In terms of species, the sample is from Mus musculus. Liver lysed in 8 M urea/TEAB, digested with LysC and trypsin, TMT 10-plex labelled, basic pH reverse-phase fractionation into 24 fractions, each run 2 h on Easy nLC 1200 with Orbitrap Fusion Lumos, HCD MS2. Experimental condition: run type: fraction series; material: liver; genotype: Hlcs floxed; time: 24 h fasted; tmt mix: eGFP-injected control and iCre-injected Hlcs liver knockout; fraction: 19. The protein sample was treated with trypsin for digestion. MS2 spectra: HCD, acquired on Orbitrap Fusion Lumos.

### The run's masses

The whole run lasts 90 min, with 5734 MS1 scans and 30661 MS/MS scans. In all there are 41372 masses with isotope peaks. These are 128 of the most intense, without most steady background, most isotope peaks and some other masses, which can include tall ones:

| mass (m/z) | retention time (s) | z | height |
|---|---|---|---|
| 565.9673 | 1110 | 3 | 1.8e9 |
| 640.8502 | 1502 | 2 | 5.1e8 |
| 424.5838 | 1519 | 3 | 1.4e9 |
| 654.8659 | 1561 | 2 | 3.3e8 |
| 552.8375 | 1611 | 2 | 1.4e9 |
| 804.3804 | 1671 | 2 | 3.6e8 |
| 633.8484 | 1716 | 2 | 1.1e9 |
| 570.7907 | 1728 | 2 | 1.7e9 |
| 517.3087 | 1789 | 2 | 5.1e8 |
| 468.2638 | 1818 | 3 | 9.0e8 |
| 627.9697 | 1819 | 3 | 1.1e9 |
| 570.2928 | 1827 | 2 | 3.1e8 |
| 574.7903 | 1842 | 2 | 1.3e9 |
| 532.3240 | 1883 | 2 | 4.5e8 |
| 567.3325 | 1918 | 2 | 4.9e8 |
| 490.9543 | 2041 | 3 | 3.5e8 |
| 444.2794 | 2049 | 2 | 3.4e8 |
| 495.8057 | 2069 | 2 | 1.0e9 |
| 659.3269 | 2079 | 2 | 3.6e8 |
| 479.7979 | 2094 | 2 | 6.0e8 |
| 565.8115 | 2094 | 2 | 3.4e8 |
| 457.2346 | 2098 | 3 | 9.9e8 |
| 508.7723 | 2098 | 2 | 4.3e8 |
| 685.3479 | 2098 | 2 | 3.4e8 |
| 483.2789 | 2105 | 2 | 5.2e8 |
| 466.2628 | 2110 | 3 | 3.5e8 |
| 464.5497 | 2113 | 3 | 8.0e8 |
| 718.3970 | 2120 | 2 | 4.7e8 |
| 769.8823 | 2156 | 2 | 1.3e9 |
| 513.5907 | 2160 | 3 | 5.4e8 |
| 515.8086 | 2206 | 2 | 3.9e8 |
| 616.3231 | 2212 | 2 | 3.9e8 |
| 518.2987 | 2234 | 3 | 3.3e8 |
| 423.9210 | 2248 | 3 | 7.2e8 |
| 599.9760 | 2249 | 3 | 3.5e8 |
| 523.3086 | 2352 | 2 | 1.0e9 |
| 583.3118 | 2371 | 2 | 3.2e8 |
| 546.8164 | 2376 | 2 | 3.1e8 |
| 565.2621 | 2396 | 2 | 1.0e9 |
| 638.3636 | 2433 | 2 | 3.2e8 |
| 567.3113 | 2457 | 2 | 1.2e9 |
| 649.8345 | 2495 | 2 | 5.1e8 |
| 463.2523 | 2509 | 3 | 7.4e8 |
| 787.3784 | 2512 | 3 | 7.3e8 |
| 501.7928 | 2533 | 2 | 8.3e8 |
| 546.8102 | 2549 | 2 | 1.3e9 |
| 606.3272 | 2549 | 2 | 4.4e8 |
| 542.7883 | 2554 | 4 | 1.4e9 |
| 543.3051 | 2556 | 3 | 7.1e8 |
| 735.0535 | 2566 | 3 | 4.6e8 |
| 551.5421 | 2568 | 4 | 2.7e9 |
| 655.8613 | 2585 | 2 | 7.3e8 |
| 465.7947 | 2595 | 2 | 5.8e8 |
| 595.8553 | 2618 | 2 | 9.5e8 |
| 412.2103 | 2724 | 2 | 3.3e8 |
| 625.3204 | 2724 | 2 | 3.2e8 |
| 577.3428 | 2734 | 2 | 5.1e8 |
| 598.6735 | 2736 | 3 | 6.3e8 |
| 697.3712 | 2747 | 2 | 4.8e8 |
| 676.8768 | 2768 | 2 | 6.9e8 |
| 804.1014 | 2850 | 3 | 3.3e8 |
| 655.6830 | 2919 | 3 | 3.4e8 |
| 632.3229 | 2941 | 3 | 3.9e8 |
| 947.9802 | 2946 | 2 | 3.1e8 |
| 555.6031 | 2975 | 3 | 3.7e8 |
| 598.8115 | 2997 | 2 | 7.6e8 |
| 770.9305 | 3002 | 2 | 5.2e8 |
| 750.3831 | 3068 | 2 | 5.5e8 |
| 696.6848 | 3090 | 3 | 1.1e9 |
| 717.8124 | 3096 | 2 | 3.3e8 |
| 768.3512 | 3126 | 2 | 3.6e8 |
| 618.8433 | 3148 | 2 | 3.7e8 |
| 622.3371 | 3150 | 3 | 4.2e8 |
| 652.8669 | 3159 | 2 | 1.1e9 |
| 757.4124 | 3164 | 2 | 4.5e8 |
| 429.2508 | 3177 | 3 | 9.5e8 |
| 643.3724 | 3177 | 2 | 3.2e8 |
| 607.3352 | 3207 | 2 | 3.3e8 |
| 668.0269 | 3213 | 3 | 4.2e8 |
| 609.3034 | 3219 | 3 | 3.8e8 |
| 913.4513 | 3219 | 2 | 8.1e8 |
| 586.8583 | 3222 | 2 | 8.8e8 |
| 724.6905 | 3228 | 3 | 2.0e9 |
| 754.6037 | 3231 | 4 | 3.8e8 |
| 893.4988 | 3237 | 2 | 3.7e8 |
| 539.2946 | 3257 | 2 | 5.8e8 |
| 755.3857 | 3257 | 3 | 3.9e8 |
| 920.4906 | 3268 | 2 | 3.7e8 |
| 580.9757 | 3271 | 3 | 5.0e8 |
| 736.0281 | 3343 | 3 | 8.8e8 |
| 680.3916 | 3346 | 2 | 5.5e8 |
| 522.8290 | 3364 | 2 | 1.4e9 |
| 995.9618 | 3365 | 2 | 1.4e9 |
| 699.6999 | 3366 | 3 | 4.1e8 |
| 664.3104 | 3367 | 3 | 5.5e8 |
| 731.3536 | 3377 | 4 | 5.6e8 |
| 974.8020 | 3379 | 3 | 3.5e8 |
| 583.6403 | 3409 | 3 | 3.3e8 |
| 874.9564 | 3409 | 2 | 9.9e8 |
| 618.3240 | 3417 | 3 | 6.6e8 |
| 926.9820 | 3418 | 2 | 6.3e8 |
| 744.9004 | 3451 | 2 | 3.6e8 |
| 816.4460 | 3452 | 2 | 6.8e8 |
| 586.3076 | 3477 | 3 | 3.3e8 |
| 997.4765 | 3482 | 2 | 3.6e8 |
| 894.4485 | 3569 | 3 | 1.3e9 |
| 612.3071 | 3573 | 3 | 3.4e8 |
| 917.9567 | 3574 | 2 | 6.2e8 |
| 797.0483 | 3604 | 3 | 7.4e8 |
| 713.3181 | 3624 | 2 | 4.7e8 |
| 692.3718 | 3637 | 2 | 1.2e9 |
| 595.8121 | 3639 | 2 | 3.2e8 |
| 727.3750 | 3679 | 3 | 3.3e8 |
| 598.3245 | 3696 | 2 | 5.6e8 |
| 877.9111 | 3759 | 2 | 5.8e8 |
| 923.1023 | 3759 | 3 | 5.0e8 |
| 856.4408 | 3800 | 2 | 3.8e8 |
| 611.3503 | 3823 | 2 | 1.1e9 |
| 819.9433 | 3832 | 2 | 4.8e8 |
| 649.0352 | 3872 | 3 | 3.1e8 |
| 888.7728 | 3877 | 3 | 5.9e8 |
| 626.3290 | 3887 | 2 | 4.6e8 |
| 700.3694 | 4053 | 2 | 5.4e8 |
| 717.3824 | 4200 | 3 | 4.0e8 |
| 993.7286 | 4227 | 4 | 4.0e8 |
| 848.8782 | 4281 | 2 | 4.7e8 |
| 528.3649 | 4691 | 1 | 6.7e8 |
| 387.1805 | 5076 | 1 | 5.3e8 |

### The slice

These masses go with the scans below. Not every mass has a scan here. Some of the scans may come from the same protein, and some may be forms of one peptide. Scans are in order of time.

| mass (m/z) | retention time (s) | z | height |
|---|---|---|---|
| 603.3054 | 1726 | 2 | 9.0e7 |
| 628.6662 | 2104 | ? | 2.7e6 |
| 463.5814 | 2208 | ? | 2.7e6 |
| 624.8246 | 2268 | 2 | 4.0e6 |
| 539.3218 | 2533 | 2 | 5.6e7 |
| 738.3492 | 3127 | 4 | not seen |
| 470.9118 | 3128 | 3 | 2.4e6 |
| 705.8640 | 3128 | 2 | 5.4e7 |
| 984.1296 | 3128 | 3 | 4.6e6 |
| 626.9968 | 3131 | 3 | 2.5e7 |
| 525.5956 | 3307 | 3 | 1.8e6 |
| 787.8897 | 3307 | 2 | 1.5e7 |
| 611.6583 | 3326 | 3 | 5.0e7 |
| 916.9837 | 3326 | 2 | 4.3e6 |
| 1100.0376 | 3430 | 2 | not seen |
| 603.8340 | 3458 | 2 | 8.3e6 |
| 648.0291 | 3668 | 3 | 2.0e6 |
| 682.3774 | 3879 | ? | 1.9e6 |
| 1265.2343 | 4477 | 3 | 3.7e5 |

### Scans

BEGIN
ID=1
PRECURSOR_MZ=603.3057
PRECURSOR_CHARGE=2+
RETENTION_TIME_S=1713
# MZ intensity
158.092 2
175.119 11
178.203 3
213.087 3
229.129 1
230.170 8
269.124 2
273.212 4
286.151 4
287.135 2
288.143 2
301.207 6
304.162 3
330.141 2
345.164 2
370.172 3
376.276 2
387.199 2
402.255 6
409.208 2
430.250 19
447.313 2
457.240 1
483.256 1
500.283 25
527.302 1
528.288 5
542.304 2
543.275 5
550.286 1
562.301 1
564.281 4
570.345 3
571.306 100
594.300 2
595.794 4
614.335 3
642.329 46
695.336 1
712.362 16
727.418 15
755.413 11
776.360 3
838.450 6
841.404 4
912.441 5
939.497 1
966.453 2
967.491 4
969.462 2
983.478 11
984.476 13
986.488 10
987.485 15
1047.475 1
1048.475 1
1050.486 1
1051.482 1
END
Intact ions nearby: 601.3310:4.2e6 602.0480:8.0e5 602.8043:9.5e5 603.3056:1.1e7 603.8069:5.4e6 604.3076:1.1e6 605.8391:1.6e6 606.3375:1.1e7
Suggested sequence: (tmt)-AEPDIM(ox)ER - 99%
Peak assignments:
  158.09 y1-NH3
  175.12 y1
  230.17 whole tag
  273.21 a1
  286.15 y2-H2O
  287.14 y2-NH3
  301.21 b1
  304.16 y2
  387.20 y3-CH4SO
  402.26 a2
  430.25 b2
  500.28 y4-CH4SO
  527.30 b3
  564.28 y4
  571.31 parent-CH4SO++
  594.30 parent-H2O++
  614.34 a4
  642.33 b4
  712.36 y6-CH4SO
  727.42 a5
  755.41 b5
  776.36 y6
  838.45 b6-CH4SO
  841.40 y7-CH4SO
  967.49 b7-CH4SO

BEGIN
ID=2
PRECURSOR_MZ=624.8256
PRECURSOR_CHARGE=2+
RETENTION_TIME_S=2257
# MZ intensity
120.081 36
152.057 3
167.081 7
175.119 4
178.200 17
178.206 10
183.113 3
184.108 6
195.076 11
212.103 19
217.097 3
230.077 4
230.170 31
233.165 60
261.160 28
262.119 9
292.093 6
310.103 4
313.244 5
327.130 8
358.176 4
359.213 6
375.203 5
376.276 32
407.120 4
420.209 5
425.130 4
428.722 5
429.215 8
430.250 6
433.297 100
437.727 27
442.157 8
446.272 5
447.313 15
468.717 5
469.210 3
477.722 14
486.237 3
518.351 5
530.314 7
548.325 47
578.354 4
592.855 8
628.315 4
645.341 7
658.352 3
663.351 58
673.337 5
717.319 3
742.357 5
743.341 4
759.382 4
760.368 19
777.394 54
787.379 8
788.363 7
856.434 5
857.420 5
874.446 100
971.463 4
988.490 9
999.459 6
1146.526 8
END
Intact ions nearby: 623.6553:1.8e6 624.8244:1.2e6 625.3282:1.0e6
Suggested sequence: LFNPNDDGK(tmt) - 99%
Peak assignments:
  120.08 Imm-F
  184.11 NP-CO internal
  212.10 NP internal
  230.08 ND internal
  230.17 whole tag
  233.17 a2
  261.16 b2
  262.12 FN internal
  327.13 PND internal
  358.18 b3-NH3
  375.20 b3
  376.28 y1
  428.72 y6-H2O++
  429.22 y6-NH3++
  433.30 y2
  437.73 y6++
  442.16 PNDD internal
  486.24 y7-NH3++
  530.31 y3-H2O
  548.33 y3
  645.34 y4-H2O
  663.35 y4
  759.38 y5-H2O
  760.37 y5-NH3
  777.39 y5
  856.43 y6-H2O
  857.42 y6-NH3
  874.45 y6
  971.46 y7-NH3
  988.49 y7

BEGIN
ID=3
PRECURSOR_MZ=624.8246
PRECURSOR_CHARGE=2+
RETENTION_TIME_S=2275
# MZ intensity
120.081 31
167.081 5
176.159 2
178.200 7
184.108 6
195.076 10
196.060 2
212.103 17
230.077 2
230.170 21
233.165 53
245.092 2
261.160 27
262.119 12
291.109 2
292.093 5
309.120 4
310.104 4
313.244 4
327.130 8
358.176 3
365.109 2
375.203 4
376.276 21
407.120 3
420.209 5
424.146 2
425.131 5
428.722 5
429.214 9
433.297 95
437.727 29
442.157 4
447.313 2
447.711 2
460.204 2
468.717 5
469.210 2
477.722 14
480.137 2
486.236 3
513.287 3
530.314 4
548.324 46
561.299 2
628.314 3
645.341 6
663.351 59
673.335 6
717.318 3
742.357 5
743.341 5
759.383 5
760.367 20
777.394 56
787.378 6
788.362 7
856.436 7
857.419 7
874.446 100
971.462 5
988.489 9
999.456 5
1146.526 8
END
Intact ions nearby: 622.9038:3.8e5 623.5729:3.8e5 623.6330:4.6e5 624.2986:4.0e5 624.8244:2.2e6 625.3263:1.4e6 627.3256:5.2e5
The same precursor as scan 2 and at about the same time. The peaks in common include that scan's y1, y2, y3, y4, y5, y6, y6++ and y7.
Suggested sequence: LFNPNDDGK(tmt) - 99%
Peak assignments:
  120.08 Imm-F
  184.11 NP-CO internal
  212.10 NP internal
  230.08 ND internal
  230.17 whole tag
  233.17 a2
  261.16 b2
  262.12 FN internal
  327.13 PND internal
  358.18 b3-NH3
  375.20 b3
  376.28 y1
  428.72 y6-H2O++
  429.21 y6-NH3++
  433.30 y2
  437.73 y6++
  442.16 PNDD internal
  486.24 y7-NH3++
  530.31 y3-H2O
  548.32 y3
  645.34 y4-H2O
  663.35 y4
  759.38 y5-H2O
  760.37 y5-NH3
  777.39 y5
  856.44 y6-H2O
  857.42 y6-NH3
  874.45 y6
  971.46 y7-NH3
  988.49 y7

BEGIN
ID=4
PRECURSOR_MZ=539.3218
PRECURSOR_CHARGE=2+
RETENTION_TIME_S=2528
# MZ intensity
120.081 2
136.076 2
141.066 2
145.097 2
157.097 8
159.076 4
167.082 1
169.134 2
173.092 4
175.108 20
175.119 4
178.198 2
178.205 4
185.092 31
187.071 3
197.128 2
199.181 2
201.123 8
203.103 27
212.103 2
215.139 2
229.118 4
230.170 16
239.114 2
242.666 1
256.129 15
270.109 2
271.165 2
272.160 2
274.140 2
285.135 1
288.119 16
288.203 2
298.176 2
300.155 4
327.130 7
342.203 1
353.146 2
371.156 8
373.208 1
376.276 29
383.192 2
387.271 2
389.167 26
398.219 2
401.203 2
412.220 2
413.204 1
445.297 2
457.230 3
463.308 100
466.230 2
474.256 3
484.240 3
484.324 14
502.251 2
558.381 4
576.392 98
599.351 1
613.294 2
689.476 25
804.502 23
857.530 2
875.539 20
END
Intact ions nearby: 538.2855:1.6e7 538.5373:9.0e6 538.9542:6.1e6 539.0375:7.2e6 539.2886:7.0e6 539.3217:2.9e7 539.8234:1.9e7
Suggested sequence: TTADILSK(tmt) - 99%
Peak assignments:
  145.10 TA-CO internal
  159.08 AD-CO internal
  173.09 TA internal
  175.11 a2
  185.09 b2-H2O
  187.07 AD internal
  201.12 LS internal
  203.10 b2
  229.12 DI internal
  230.17 whole tag
  256.13 b3-H2O
  270.11 TAD-H2O internal
  274.14 b3
  288.12 TAD internal
  300.16 ADI internal
  342.20 DIL internal
  371.16 b4-H2O
  376.28 y1
  389.17 b4
  401.20 TADI internal
  445.30 y2-H2O
  463.31 y2
  474.26 a5
  484.24 b5-H2O
  502.25 b5
  558.38 y3-H2O
  576.39 y3
  689.48 y4
  804.50 y5
  857.53 y6-H2O
  875.54 y6

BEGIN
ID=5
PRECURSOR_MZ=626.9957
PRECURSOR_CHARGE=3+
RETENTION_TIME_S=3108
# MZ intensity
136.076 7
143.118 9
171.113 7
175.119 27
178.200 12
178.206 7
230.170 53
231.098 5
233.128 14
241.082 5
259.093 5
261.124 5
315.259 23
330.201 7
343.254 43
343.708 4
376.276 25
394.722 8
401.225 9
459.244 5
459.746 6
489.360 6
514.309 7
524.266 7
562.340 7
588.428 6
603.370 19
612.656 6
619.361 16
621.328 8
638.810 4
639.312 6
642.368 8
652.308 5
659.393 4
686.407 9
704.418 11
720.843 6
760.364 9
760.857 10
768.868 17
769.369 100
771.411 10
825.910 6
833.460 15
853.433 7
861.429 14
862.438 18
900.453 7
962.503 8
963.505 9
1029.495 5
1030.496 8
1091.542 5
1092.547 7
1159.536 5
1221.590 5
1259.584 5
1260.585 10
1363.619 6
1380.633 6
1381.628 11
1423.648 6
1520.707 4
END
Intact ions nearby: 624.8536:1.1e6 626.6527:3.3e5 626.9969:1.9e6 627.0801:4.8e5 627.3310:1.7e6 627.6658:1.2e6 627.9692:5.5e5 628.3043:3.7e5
Suggested sequence: (tmt)-LPYTEEEEQLSRR - 99%
Peak assignments:
  136.08 Imm-Y
  175.12 y1
  230.17 whole tag
  315.26 a1
  330.20 y5++
  343.25 b1
  394.72 y6++
  401.23 y3-NH3
  459.24 y7++
  514.31 y4-NH3
  603.37 b3
  638.81 y10++
  639.31 y10++ iso1
  642.37 y5-NH3
  659.39 y5
  686.41 b4-H2O
  704.42 b4
  768.87 y12++
  771.41 y6-NH3
  833.46 b5
  900.45 y7-NH3
  962.50 b6
  963.51 b6 iso1
  1029.50 y8-NH3
  1091.54 b7
  1092.55 b7 iso1
  1259.58 y10-NH3

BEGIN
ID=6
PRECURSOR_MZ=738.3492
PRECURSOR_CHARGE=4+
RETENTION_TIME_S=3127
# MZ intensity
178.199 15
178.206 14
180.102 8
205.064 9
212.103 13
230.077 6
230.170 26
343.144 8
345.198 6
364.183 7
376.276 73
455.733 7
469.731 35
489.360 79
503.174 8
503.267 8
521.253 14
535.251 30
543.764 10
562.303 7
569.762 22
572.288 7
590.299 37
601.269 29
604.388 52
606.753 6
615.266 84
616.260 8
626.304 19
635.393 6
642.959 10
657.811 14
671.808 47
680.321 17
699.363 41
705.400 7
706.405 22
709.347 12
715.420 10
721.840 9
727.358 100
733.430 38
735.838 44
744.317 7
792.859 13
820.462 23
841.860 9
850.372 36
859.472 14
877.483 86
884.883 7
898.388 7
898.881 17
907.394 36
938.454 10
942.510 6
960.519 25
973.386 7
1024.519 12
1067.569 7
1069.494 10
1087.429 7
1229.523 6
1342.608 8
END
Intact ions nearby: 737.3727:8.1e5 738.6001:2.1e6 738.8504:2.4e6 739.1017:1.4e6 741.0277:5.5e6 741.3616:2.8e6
Suggested sequence: (tmt)-DGTSHPNMC(cam)LQNDNLM(ox)GSEDLK(tmt) - 99%
Peak assignments:
  205.06 M(ox)G internal
  212.10 PN internal
  230.08 ND internal
  230.17 whole tag
  343.14 PNM internal
  345.20 b1
  364.18 b5++
  376.28 y1
  469.73 b7++
  489.36 y2
  503.17 PNMC(cam) internal
  503.27 b3
  535.25 b8++
  562.30 a4
  572.29 b4-H2O
  590.30 b4
  604.39 y3
  606.75 b9-NH3++
  615.27 b9++
  616.26 PNMC(cam)L internal
  671.81 b10++
  699.36 a5
  709.35 b5-H2O
  715.42 y4-H2O
  727.36 b5
  733.43 y4
  735.84 b11++
  744.32 PNMC(cam)LQ internal
  792.86 b12++
  820.46 y5
  841.86 b13-NH3++
  850.37 b13++
  859.47 y6-H2O
  877.48 y6
  898.39 b14-H2O++
  898.88 b14-NH3++
  907.39 b14++
  938.45 b7
  960.52 y7-CH4SO
  1024.52 y7
  1069.49 b8
  1229.52 b9
  1342.61 b10

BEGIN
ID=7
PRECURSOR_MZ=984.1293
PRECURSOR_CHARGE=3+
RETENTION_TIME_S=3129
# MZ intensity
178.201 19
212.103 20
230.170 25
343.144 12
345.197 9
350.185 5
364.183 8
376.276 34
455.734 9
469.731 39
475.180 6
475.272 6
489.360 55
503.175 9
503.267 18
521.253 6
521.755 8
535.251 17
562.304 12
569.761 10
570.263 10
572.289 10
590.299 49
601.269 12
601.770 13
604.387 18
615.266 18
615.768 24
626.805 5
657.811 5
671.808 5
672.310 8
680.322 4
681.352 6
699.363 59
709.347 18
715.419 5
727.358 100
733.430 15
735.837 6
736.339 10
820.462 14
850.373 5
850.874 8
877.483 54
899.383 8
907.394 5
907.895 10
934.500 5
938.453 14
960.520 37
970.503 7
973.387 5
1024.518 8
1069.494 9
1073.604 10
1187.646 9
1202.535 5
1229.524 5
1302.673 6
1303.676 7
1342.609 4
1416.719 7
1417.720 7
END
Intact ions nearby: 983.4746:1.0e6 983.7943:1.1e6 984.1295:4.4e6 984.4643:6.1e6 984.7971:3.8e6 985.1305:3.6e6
The same neutral mass as scan 6, at another charge and at about the same time. Shared peaks include that scan's b14++, y1, y2, y3, y4, y5, y6 and y7.
Suggested sequence: (tmt)-DGTSHPNMC(cam)LQNDNLM(ox)GSEDLK(tmt) - 99%
Peak assignments:
  212.10 PN internal
  230.17 whole tag
  343.14 PNM internal
  345.20 b1
  364.18 b5++
  376.28 y1
  469.73 b7++
  475.27 a3
  489.36 y2
  503.18 PNMC(cam) internal
  503.27 b3
  535.25 b8++
  562.30 a4
  572.29 b4-H2O
  590.30 b4
  604.39 y3
  615.27 b9++
  615.77 b9++ iso1
  671.81 b10++
  672.31 b10++ iso1
  699.36 a5
  709.35 b5-H2O
  715.42 y4-H2O
  727.36 b5
  733.43 y4
  735.84 b11++
  736.34 b11++ iso1
  820.46 y5
  850.37 b13++
  850.87 b13++ iso1
  877.48 y6
  907.39 b14++
  907.90 b14++ iso1
  938.45 b7
  960.52 y7-CH4SO
  1024.52 y7
  1069.49 b8
  1073.60 y8-CH4SO
  1187.65 y9-CH4SO
  1229.52 b9
  1302.67 y10-CH4SO
  1303.68 y10-CH4SO iso1
  1342.61 b10
  1416.72 y11-CH4SO
  1417.72 y11-CH4SO iso1

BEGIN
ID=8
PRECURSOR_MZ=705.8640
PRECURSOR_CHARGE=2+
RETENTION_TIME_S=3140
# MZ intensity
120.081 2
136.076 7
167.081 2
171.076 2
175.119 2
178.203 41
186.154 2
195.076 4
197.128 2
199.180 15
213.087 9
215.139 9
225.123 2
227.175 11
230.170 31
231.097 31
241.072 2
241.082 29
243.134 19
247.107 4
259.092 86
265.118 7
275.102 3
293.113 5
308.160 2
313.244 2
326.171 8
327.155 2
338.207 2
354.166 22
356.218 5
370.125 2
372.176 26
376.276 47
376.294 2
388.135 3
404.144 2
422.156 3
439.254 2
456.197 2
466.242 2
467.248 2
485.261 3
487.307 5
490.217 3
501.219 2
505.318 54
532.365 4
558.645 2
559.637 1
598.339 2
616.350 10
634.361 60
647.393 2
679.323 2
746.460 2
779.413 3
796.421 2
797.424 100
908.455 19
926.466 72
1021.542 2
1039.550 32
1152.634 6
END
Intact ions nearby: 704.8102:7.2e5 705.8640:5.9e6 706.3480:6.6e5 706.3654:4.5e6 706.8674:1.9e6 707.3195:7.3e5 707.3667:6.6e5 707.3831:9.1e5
Suggested sequence: EELLEYEEK(tmt) - 99%
Peak assignments:
  136.08 Imm-Y
  199.18 LL-CO internal
  215.14 EL-CO internal
  225.12 EL-H2O internal
  227.18 LL internal
  230.17 whole tag
  231.10 a2
  241.08 b2-H2O
  243.13 EL internal
  259.09 b2
  265.12 EY-CO internal
  275.10 EY-H2O internal
  293.11 EY internal
  338.21 ELL-H2O internal
  354.17 b3-H2O
  356.22 ELL internal
  372.18 b3
  376.28 y1
  404.14 EYE-H2O internal
  422.16 EYE internal
  467.25 b4-H2O
  485.26 b4
  487.31 y2-H2O
  505.32 y2
  616.35 y3-H2O
  634.36 y3
  779.41 y4-H2O
  797.42 y4
  908.46 y5-H2O
  926.47 y5
  1021.54 y6-H2O
  1039.55 y6
  1152.63 y7

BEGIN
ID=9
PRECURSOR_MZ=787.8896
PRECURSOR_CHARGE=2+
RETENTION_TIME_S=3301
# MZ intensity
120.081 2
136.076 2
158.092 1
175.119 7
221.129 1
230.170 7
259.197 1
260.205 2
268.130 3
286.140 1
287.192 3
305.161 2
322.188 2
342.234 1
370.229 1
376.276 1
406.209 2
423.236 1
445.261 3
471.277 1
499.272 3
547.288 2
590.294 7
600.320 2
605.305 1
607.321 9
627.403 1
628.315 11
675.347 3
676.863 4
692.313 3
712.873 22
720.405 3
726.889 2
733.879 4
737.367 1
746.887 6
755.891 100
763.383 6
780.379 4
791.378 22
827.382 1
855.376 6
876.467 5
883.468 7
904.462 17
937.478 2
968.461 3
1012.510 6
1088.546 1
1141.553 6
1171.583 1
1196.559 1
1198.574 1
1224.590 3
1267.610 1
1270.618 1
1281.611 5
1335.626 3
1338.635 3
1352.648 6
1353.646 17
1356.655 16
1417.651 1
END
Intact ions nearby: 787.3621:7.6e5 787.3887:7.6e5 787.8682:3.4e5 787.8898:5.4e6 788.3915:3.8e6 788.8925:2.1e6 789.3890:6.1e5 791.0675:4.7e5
Suggested sequence: (tmt)-GM(ox)EEYIPSTFR - 99%
Peak assignments:
  120.08 Imm-F
  136.08 Imm-Y
  158.09 y1-NH3
  175.12 y1
  230.17 whole tag
  259.20 a1
  287.19 b1
  305.16 y2-NH3
  322.19 y2
  370.23 b2-CH4SO
  406.21 y3-NH3
  423.24 y3
  499.27 b3-CH4SO
  590.29 y5-NH3
  607.32 y5
  628.32 b4-CH4SO
  692.31 b4
  720.41 y6
  755.89 parent-CH4SO++
  791.38 b5-CH4SO
  827.38 a5
  855.38 b5
  883.47 y7
  904.46 b6-CH4SO
  968.46 b6
  1012.51 y8
  1088.55 b8-CH4SO
  1141.55 y9
  1224.59 y10-CH4SO

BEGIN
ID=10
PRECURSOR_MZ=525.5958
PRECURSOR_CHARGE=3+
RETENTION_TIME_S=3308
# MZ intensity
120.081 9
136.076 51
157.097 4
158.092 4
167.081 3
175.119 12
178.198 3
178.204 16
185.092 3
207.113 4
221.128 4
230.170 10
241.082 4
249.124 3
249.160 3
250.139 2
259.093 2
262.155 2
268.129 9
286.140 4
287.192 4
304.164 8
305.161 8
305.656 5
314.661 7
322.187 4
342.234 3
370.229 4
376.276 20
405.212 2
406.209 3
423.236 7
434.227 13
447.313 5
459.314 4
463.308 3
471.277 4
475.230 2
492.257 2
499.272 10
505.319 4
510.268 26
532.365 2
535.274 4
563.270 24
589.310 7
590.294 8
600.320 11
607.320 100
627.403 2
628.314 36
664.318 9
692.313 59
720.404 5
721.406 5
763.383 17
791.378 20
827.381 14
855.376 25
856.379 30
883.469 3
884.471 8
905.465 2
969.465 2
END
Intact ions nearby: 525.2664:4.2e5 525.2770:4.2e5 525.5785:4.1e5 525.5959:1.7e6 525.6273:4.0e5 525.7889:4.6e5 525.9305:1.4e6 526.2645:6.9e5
The same neutral mass as scan 9, at another charge and at about the same time. Recurring here: scan 9's b4, b5, y1, y2, y3, y5, y6 and y7.
Suggested sequence: (tmt)-GM(ox)EEYIPSTFR - 99%
Peak assignments:
  120.08 Imm-F
  136.08 Imm-Y
  157.10 PS-CO internal
  158.09 y1-NH3
  167.08 PS-H2O internal
  175.12 y1
  185.09 PS internal
  221.13 TF-CO internal
  230.17 whole tag
  241.08 EE-H2O internal
  249.12 TF internal
  259.09 EE internal
  268.13 PST-H2O internal
  286.14 PST internal
  287.19 b1
  304.16 y5++
  305.16 y2-NH3
  322.19 y2
  370.23 b2-CH4SO
  406.21 y3-NH3
  423.24 y3
  434.23 b2
  492.26 y4-H2O
  499.27 b3-CH4SO
  510.27 y4
  535.27 a3
  563.27 b3
  589.31 y5-H2O
  590.29 y5-NH3
  607.32 y5
  628.31 b4-CH4SO
  664.32 a4
  692.31 b4
  720.40 y6
  791.38 b5-CH4SO
  827.38 a5
  855.38 b5
  883.47 y7

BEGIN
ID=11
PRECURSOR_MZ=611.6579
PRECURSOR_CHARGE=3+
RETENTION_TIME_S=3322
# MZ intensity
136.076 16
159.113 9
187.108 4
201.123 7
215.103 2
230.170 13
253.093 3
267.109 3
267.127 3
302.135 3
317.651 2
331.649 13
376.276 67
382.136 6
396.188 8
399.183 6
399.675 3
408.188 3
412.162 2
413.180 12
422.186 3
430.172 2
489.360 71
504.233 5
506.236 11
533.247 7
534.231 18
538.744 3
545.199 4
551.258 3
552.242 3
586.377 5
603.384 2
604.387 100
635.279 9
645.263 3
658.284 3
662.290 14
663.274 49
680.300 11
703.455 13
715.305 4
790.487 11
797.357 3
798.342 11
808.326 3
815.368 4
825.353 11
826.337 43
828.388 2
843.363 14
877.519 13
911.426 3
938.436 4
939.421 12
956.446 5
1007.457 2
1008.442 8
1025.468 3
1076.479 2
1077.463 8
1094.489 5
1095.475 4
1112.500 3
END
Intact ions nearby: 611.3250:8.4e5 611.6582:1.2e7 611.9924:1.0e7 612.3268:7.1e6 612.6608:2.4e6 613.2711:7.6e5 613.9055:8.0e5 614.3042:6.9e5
Suggested sequence: QGIDHEYLSSVDLK(tmt) - 99%
Peak assignments:
  136.08 Imm-Y
  159.11 SV-CO internal
  187.11 SV internal
  201.12 LS internal
  215.10 VD internal
  230.17 whole tag
  253.09 DH internal
  267.11 HE internal
  267.13 b5-H2O++
  302.14 SVD internal
  331.65 b6-H2O++
  376.28 y1
  382.14 DHE internal
  396.19 b4-H2O
  412.16 HEY-H2O internal
  413.18 b7-H2O++
  422.19 b7++
  430.17 HEY internal
  489.36 y2
  533.25 b5-H2O
  534.23 b5-NH3
  545.20 DHEY internal
  551.26 b5
  586.38 y3-H2O
  604.39 y3
  662.29 b6-H2O
  663.27 b6-NH3
  680.30 b6
  703.46 y4
  790.49 y5
  815.37 a7
  825.35 b7-H2O
  826.34 b7-NH3
  843.36 b7
  877.52 y6
  938.44 b8-H2O
  939.42 b8-NH3
  956.45 b8
  1025.47 b9-H2O
  1112.50 b10-H2O

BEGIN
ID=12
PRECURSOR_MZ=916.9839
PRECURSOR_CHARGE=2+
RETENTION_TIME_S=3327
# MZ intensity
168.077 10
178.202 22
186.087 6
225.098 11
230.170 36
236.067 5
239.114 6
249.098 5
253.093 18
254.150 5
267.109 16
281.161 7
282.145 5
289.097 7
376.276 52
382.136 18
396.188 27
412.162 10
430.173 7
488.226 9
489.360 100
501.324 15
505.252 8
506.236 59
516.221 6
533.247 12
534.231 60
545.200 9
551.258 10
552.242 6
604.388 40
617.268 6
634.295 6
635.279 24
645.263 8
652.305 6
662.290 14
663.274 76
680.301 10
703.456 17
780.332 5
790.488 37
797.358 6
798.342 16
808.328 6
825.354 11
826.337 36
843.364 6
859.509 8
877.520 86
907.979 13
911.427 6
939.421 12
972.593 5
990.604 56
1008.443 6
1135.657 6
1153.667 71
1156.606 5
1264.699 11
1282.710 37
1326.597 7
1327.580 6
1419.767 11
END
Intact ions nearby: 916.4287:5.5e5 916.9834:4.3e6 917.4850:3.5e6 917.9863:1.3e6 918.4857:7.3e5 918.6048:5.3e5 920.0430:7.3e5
Same neutral mass as scan 11, in a different charge state and at about the same time. Recurring here: scan 11's b6, b7, y1, y2, y3, y4, y5 and y6.
Suggested sequence: QGIDHEYLSSVDLK(tmt) - 99%
Peak assignments:
  168.08 b2-H2O
  186.09 b2
  225.10 DH-CO internal
  230.17 whole tag
  239.11 HE-CO internal
  249.10 HE-H2O internal
  253.09 DH internal
  267.11 HE internal
  281.16 b3-H2O
  282.15 b3-NH3
  376.28 y1
  382.14 DHE internal
  396.19 b4-H2O
  412.16 HEY-H2O internal
  430.17 HEY internal
  489.36 y2
  533.25 b5-H2O
  534.23 b5-NH3
  545.20 DHEY internal
  551.26 b5
  604.39 y3
  652.31 a6
  662.29 b6-H2O
  663.27 b6-NH3
  680.30 b6
  703.46 y4
  790.49 y5
  825.35 b7-H2O
  826.34 b7-NH3
  843.36 b7
  859.51 y6-H2O
  877.52 y6
  907.98 parent-H2O++
  939.42 b8-NH3
  972.59 y7-H2O
  990.60 y7
  1135.66 y8-H2O
  1153.67 y8
  1264.70 y9-H2O
  1282.71 y9
  1326.60 b12-H2O
  1327.58 b12-NH3
  1419.77 y10

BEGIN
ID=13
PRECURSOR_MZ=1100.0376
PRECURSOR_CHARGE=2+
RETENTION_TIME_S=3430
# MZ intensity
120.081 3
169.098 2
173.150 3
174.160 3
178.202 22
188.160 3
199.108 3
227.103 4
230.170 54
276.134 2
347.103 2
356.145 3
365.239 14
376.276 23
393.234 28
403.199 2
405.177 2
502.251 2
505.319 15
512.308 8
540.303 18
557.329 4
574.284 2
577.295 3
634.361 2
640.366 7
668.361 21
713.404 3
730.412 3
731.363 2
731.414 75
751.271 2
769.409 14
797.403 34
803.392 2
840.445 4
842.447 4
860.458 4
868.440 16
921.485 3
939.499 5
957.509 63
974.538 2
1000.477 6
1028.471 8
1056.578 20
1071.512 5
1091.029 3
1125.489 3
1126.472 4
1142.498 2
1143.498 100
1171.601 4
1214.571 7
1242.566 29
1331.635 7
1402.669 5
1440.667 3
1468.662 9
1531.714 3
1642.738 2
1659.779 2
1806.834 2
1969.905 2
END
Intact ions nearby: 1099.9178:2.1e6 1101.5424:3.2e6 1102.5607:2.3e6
Suggested sequence: (tmt)-YFQEAC(cam)DVPEPEEK(tmt) - 99%
Peak assignments:
  120.08 Imm-F
  199.11 PE-CO internal
  227.10 PE internal
  230.17 whole tag
  276.13 FQ internal
  347.10 AC(cam)D internal
  356.15 EPE internal
  365.24 a1
  376.28 y1
  393.23 b1
  405.18 FQE internal
  505.32 y2
  512.31 a2
  540.30 b2
  577.30 y8-H2O++
  634.36 y3
  640.37 a3
  668.36 b3
  713.40 y4-H2O
  731.41 y4
  769.41 a4
  797.40 b4
  840.45 a5
  842.45 y5-H2O
  860.46 y5
  868.44 b5
  939.50 y6-H2O
  957.51 y6
  1000.48 a6
  1028.47 b6
  1056.58 y7
  1091.03 parent-H2O++
  1125.49 b7-H2O
  1126.47 b7-NH3
  1143.50 b7
  1171.60 y8
  1214.57 a8
  1242.57 b8
  1331.64 y9
  1402.67 y10
  1440.67 a10
  1468.66 b10
  1531.71 y11
  1642.74 y12-NH3
  1659.78 y12
  1806.83 y13

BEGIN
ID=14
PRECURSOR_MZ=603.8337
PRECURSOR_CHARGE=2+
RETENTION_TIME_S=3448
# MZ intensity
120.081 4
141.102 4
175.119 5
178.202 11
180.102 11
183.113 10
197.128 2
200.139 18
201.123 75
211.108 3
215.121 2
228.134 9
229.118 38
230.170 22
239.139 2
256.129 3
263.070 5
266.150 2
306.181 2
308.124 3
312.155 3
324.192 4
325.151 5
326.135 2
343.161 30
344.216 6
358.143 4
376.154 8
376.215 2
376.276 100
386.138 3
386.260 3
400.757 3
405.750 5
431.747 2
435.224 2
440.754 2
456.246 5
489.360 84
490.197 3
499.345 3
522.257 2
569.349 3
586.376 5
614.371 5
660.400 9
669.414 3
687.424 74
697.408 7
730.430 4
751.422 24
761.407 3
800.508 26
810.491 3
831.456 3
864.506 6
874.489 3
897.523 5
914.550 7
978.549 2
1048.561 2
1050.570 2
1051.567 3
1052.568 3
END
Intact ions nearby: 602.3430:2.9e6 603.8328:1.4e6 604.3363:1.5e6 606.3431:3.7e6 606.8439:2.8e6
Suggested sequence: DLNLM(ox)DIK(tmt) - 99%
Peak assignments:
  200.14 LN-CO internal
  201.12 a2
  211.11 b2-H2O
  228.13 LN internal
  229.12 b2
  230.17 whole tag
  263.07 M(ox)D internal
  325.15 b3-H2O
  326.14 b3-NH3
  343.16 b3
  344.22 y4-CH4SO++
  376.15 LM(ox)D internal
  376.22 y4++
  376.28 y1
  456.25 b4
  489.36 y2
  490.20 NLM(ox)D internal
  586.38 y3-H2O
  687.42 y4-CH4SO
  751.42 y4
  800.51 y5-CH4SO
  864.51 y5
  914.55 y6-CH4SO
  978.55 y6

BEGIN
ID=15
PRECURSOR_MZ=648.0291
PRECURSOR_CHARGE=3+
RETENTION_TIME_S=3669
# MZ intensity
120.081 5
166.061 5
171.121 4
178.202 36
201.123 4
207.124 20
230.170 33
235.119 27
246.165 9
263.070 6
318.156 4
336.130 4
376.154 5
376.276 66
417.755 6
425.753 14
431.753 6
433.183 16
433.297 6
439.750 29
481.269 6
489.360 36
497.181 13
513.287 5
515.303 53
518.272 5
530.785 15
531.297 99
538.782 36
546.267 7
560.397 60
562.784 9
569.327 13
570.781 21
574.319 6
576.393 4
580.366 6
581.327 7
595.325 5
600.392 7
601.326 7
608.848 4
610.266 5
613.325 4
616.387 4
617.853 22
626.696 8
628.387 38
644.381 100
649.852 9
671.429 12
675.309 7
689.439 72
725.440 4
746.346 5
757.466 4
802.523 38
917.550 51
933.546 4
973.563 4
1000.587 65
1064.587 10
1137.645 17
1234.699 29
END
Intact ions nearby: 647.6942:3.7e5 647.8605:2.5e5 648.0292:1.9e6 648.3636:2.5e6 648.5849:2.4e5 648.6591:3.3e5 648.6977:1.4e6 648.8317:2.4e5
Suggested sequence: (tmt)-AVDIPH(ox)M(ox)DIEALK(tmt) - 30% or (tmt)-AVDIP(ox)HM(ox)DIEALK(tmt) - 20%
Too few site-determining ions to place the modification firmly.
Peak assignments (best match):
  230.17 whole tag
  376.15 M(ox)DI internal
  376.28 y1
  439.75 b6++
  489.36 y2
  515.30 b3
  560.40 y3
  570.78 b8++
  600.39 a4
  626.70 parent-CH4SO+++
  628.39 b4
  671.43 y4-H2O
  689.44 y4
  725.44 b5
  802.52 y5
  917.55 y6
  1000.59 y7-CH4SO
  1064.59 y7

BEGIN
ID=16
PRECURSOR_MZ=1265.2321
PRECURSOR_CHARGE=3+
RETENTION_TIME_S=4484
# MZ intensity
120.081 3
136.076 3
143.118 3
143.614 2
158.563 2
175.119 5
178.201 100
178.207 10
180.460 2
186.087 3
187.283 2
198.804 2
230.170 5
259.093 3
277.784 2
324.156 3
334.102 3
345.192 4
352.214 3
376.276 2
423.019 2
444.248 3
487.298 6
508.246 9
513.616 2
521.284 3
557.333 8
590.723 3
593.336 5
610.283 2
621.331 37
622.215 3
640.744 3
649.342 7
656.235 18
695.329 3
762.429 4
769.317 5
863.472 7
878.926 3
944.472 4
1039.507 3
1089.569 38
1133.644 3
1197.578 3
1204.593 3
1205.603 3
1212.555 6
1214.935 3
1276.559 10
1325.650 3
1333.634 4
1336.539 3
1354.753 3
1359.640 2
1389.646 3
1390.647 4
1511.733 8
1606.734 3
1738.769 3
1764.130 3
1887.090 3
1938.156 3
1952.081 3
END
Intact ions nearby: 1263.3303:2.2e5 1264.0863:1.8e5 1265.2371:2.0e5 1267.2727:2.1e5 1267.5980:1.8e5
Suggested sequence: (tmt)-M(ox)MLPPEC(cam)GDLLMEEYMGDTEDPETLQAQFR as its M+2 isotope - 70% or (tmt)-MM(ox)LPPEC(cam)GDLLMEEYMGDTEDPETLQAQFR as its M+2 isotope - 20%
Too few site-determining ions to place the modification firmly.
Peak assignments (best match):
  120.08 Imm-F
  136.08 Imm-Y
  175.12 y1
  230.17 whole tag
  324.16 PPE internal
  444.25 b2-CH4SO
  508.25 b2
  521.28 y4
  557.33 b3-CH4SO
  593.34 a3
  621.33 b3
  649.34 y5
  656.24 PPEC(cam)GD internal
  762.43 y6
  863.47 y7
  944.47 b6
  1089.57 y9
  1204.59 y10
  1205.60 y10 iso1
  1212.56 b9-CH4SO
  1276.56 b9
  1325.65 b10-CH4SO
  1333.63 y11
  1389.65 b10
  1390.65 b10 iso1
  1606.73 y14

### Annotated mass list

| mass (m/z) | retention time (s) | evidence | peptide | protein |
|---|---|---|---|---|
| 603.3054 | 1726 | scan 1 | (tmt)-AEPDIM(ox)ER | Pipox |
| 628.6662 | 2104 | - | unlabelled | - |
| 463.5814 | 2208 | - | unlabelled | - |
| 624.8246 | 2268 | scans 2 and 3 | LFNPNDDGK(tmt) | Naa15 |
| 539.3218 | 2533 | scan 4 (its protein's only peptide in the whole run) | TTADILSK(tmt) | Aadat (rests on one peptide) |
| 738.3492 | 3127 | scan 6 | (tmt)-DGTSHPNMC(cam)LQNDNLM(ox)GSEDLK(tmt) | Ces2e |
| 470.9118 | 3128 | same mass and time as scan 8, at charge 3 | EELLEYEEK(tmt) | Usp5 |
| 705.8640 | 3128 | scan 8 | EELLEYEEK(tmt) | Usp5 |
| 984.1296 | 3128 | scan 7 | (tmt)-DGTSHPNMC(cam)LQNDNLM(ox)GSEDLK(tmt) | Ces2e |
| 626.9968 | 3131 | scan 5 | (tmt)-LPYTEEEEQLSRR | Ces2e |
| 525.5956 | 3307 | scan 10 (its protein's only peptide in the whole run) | (tmt)-GM(ox)EEYIPSTFR | Nat8f1 (rests on one peptide) |
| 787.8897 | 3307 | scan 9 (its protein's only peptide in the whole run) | (tmt)-GM(ox)EEYIPSTFR | Nat8f1 (rests on one peptide) |
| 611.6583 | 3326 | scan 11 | QGIDHEYLSSVDLK(tmt) | Pipox |
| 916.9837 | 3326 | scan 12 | QGIDHEYLSSVDLK(tmt) | Pipox |
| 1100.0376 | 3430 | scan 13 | (tmt)-YFQEAC(cam)DVPEPEEK(tmt) | Iqgap2 |
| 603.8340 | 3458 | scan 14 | DLNLM(ox)DIK(tmt) | Iqgap2 (or a close relative) |
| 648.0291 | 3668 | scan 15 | (tmt)-AVDIPH(ox)M(ox)DIEALK(tmt) (only a guess) | Rpl10a, if the peptide is right |
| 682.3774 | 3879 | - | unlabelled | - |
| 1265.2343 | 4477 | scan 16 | (tmt)-M(ox)MLPPEC(cam)GDLLMEEYMGDTEDPETLQAQFR as its M+2 isotope (site uncertain) | Ces2e |

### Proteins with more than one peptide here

- Scans 1, 11 and 12: 2 peptides of Peroxisomal sarcosine oxidase (Pipox, Q9D826). These scans cover residues 113-126 and 311-318 of its 390 residues.
- Scans 5, 6, 7 and 16: 3 peptides of Pyrethroid hydrolase Ces2e (Ces2e, Q8BK48). These scans cover residues 87-108, 379-408 and 474-486 of its 559 residues.
- Scans 13 and 14: 2 peptides of Ras GTPase-activating-like protein IQGAP2 (Iqgap2, Q3UQ44). These scans cover residues 824-831 and 1178-1191 of its 1575 residues. 1 of the peptides could also come from a close relative.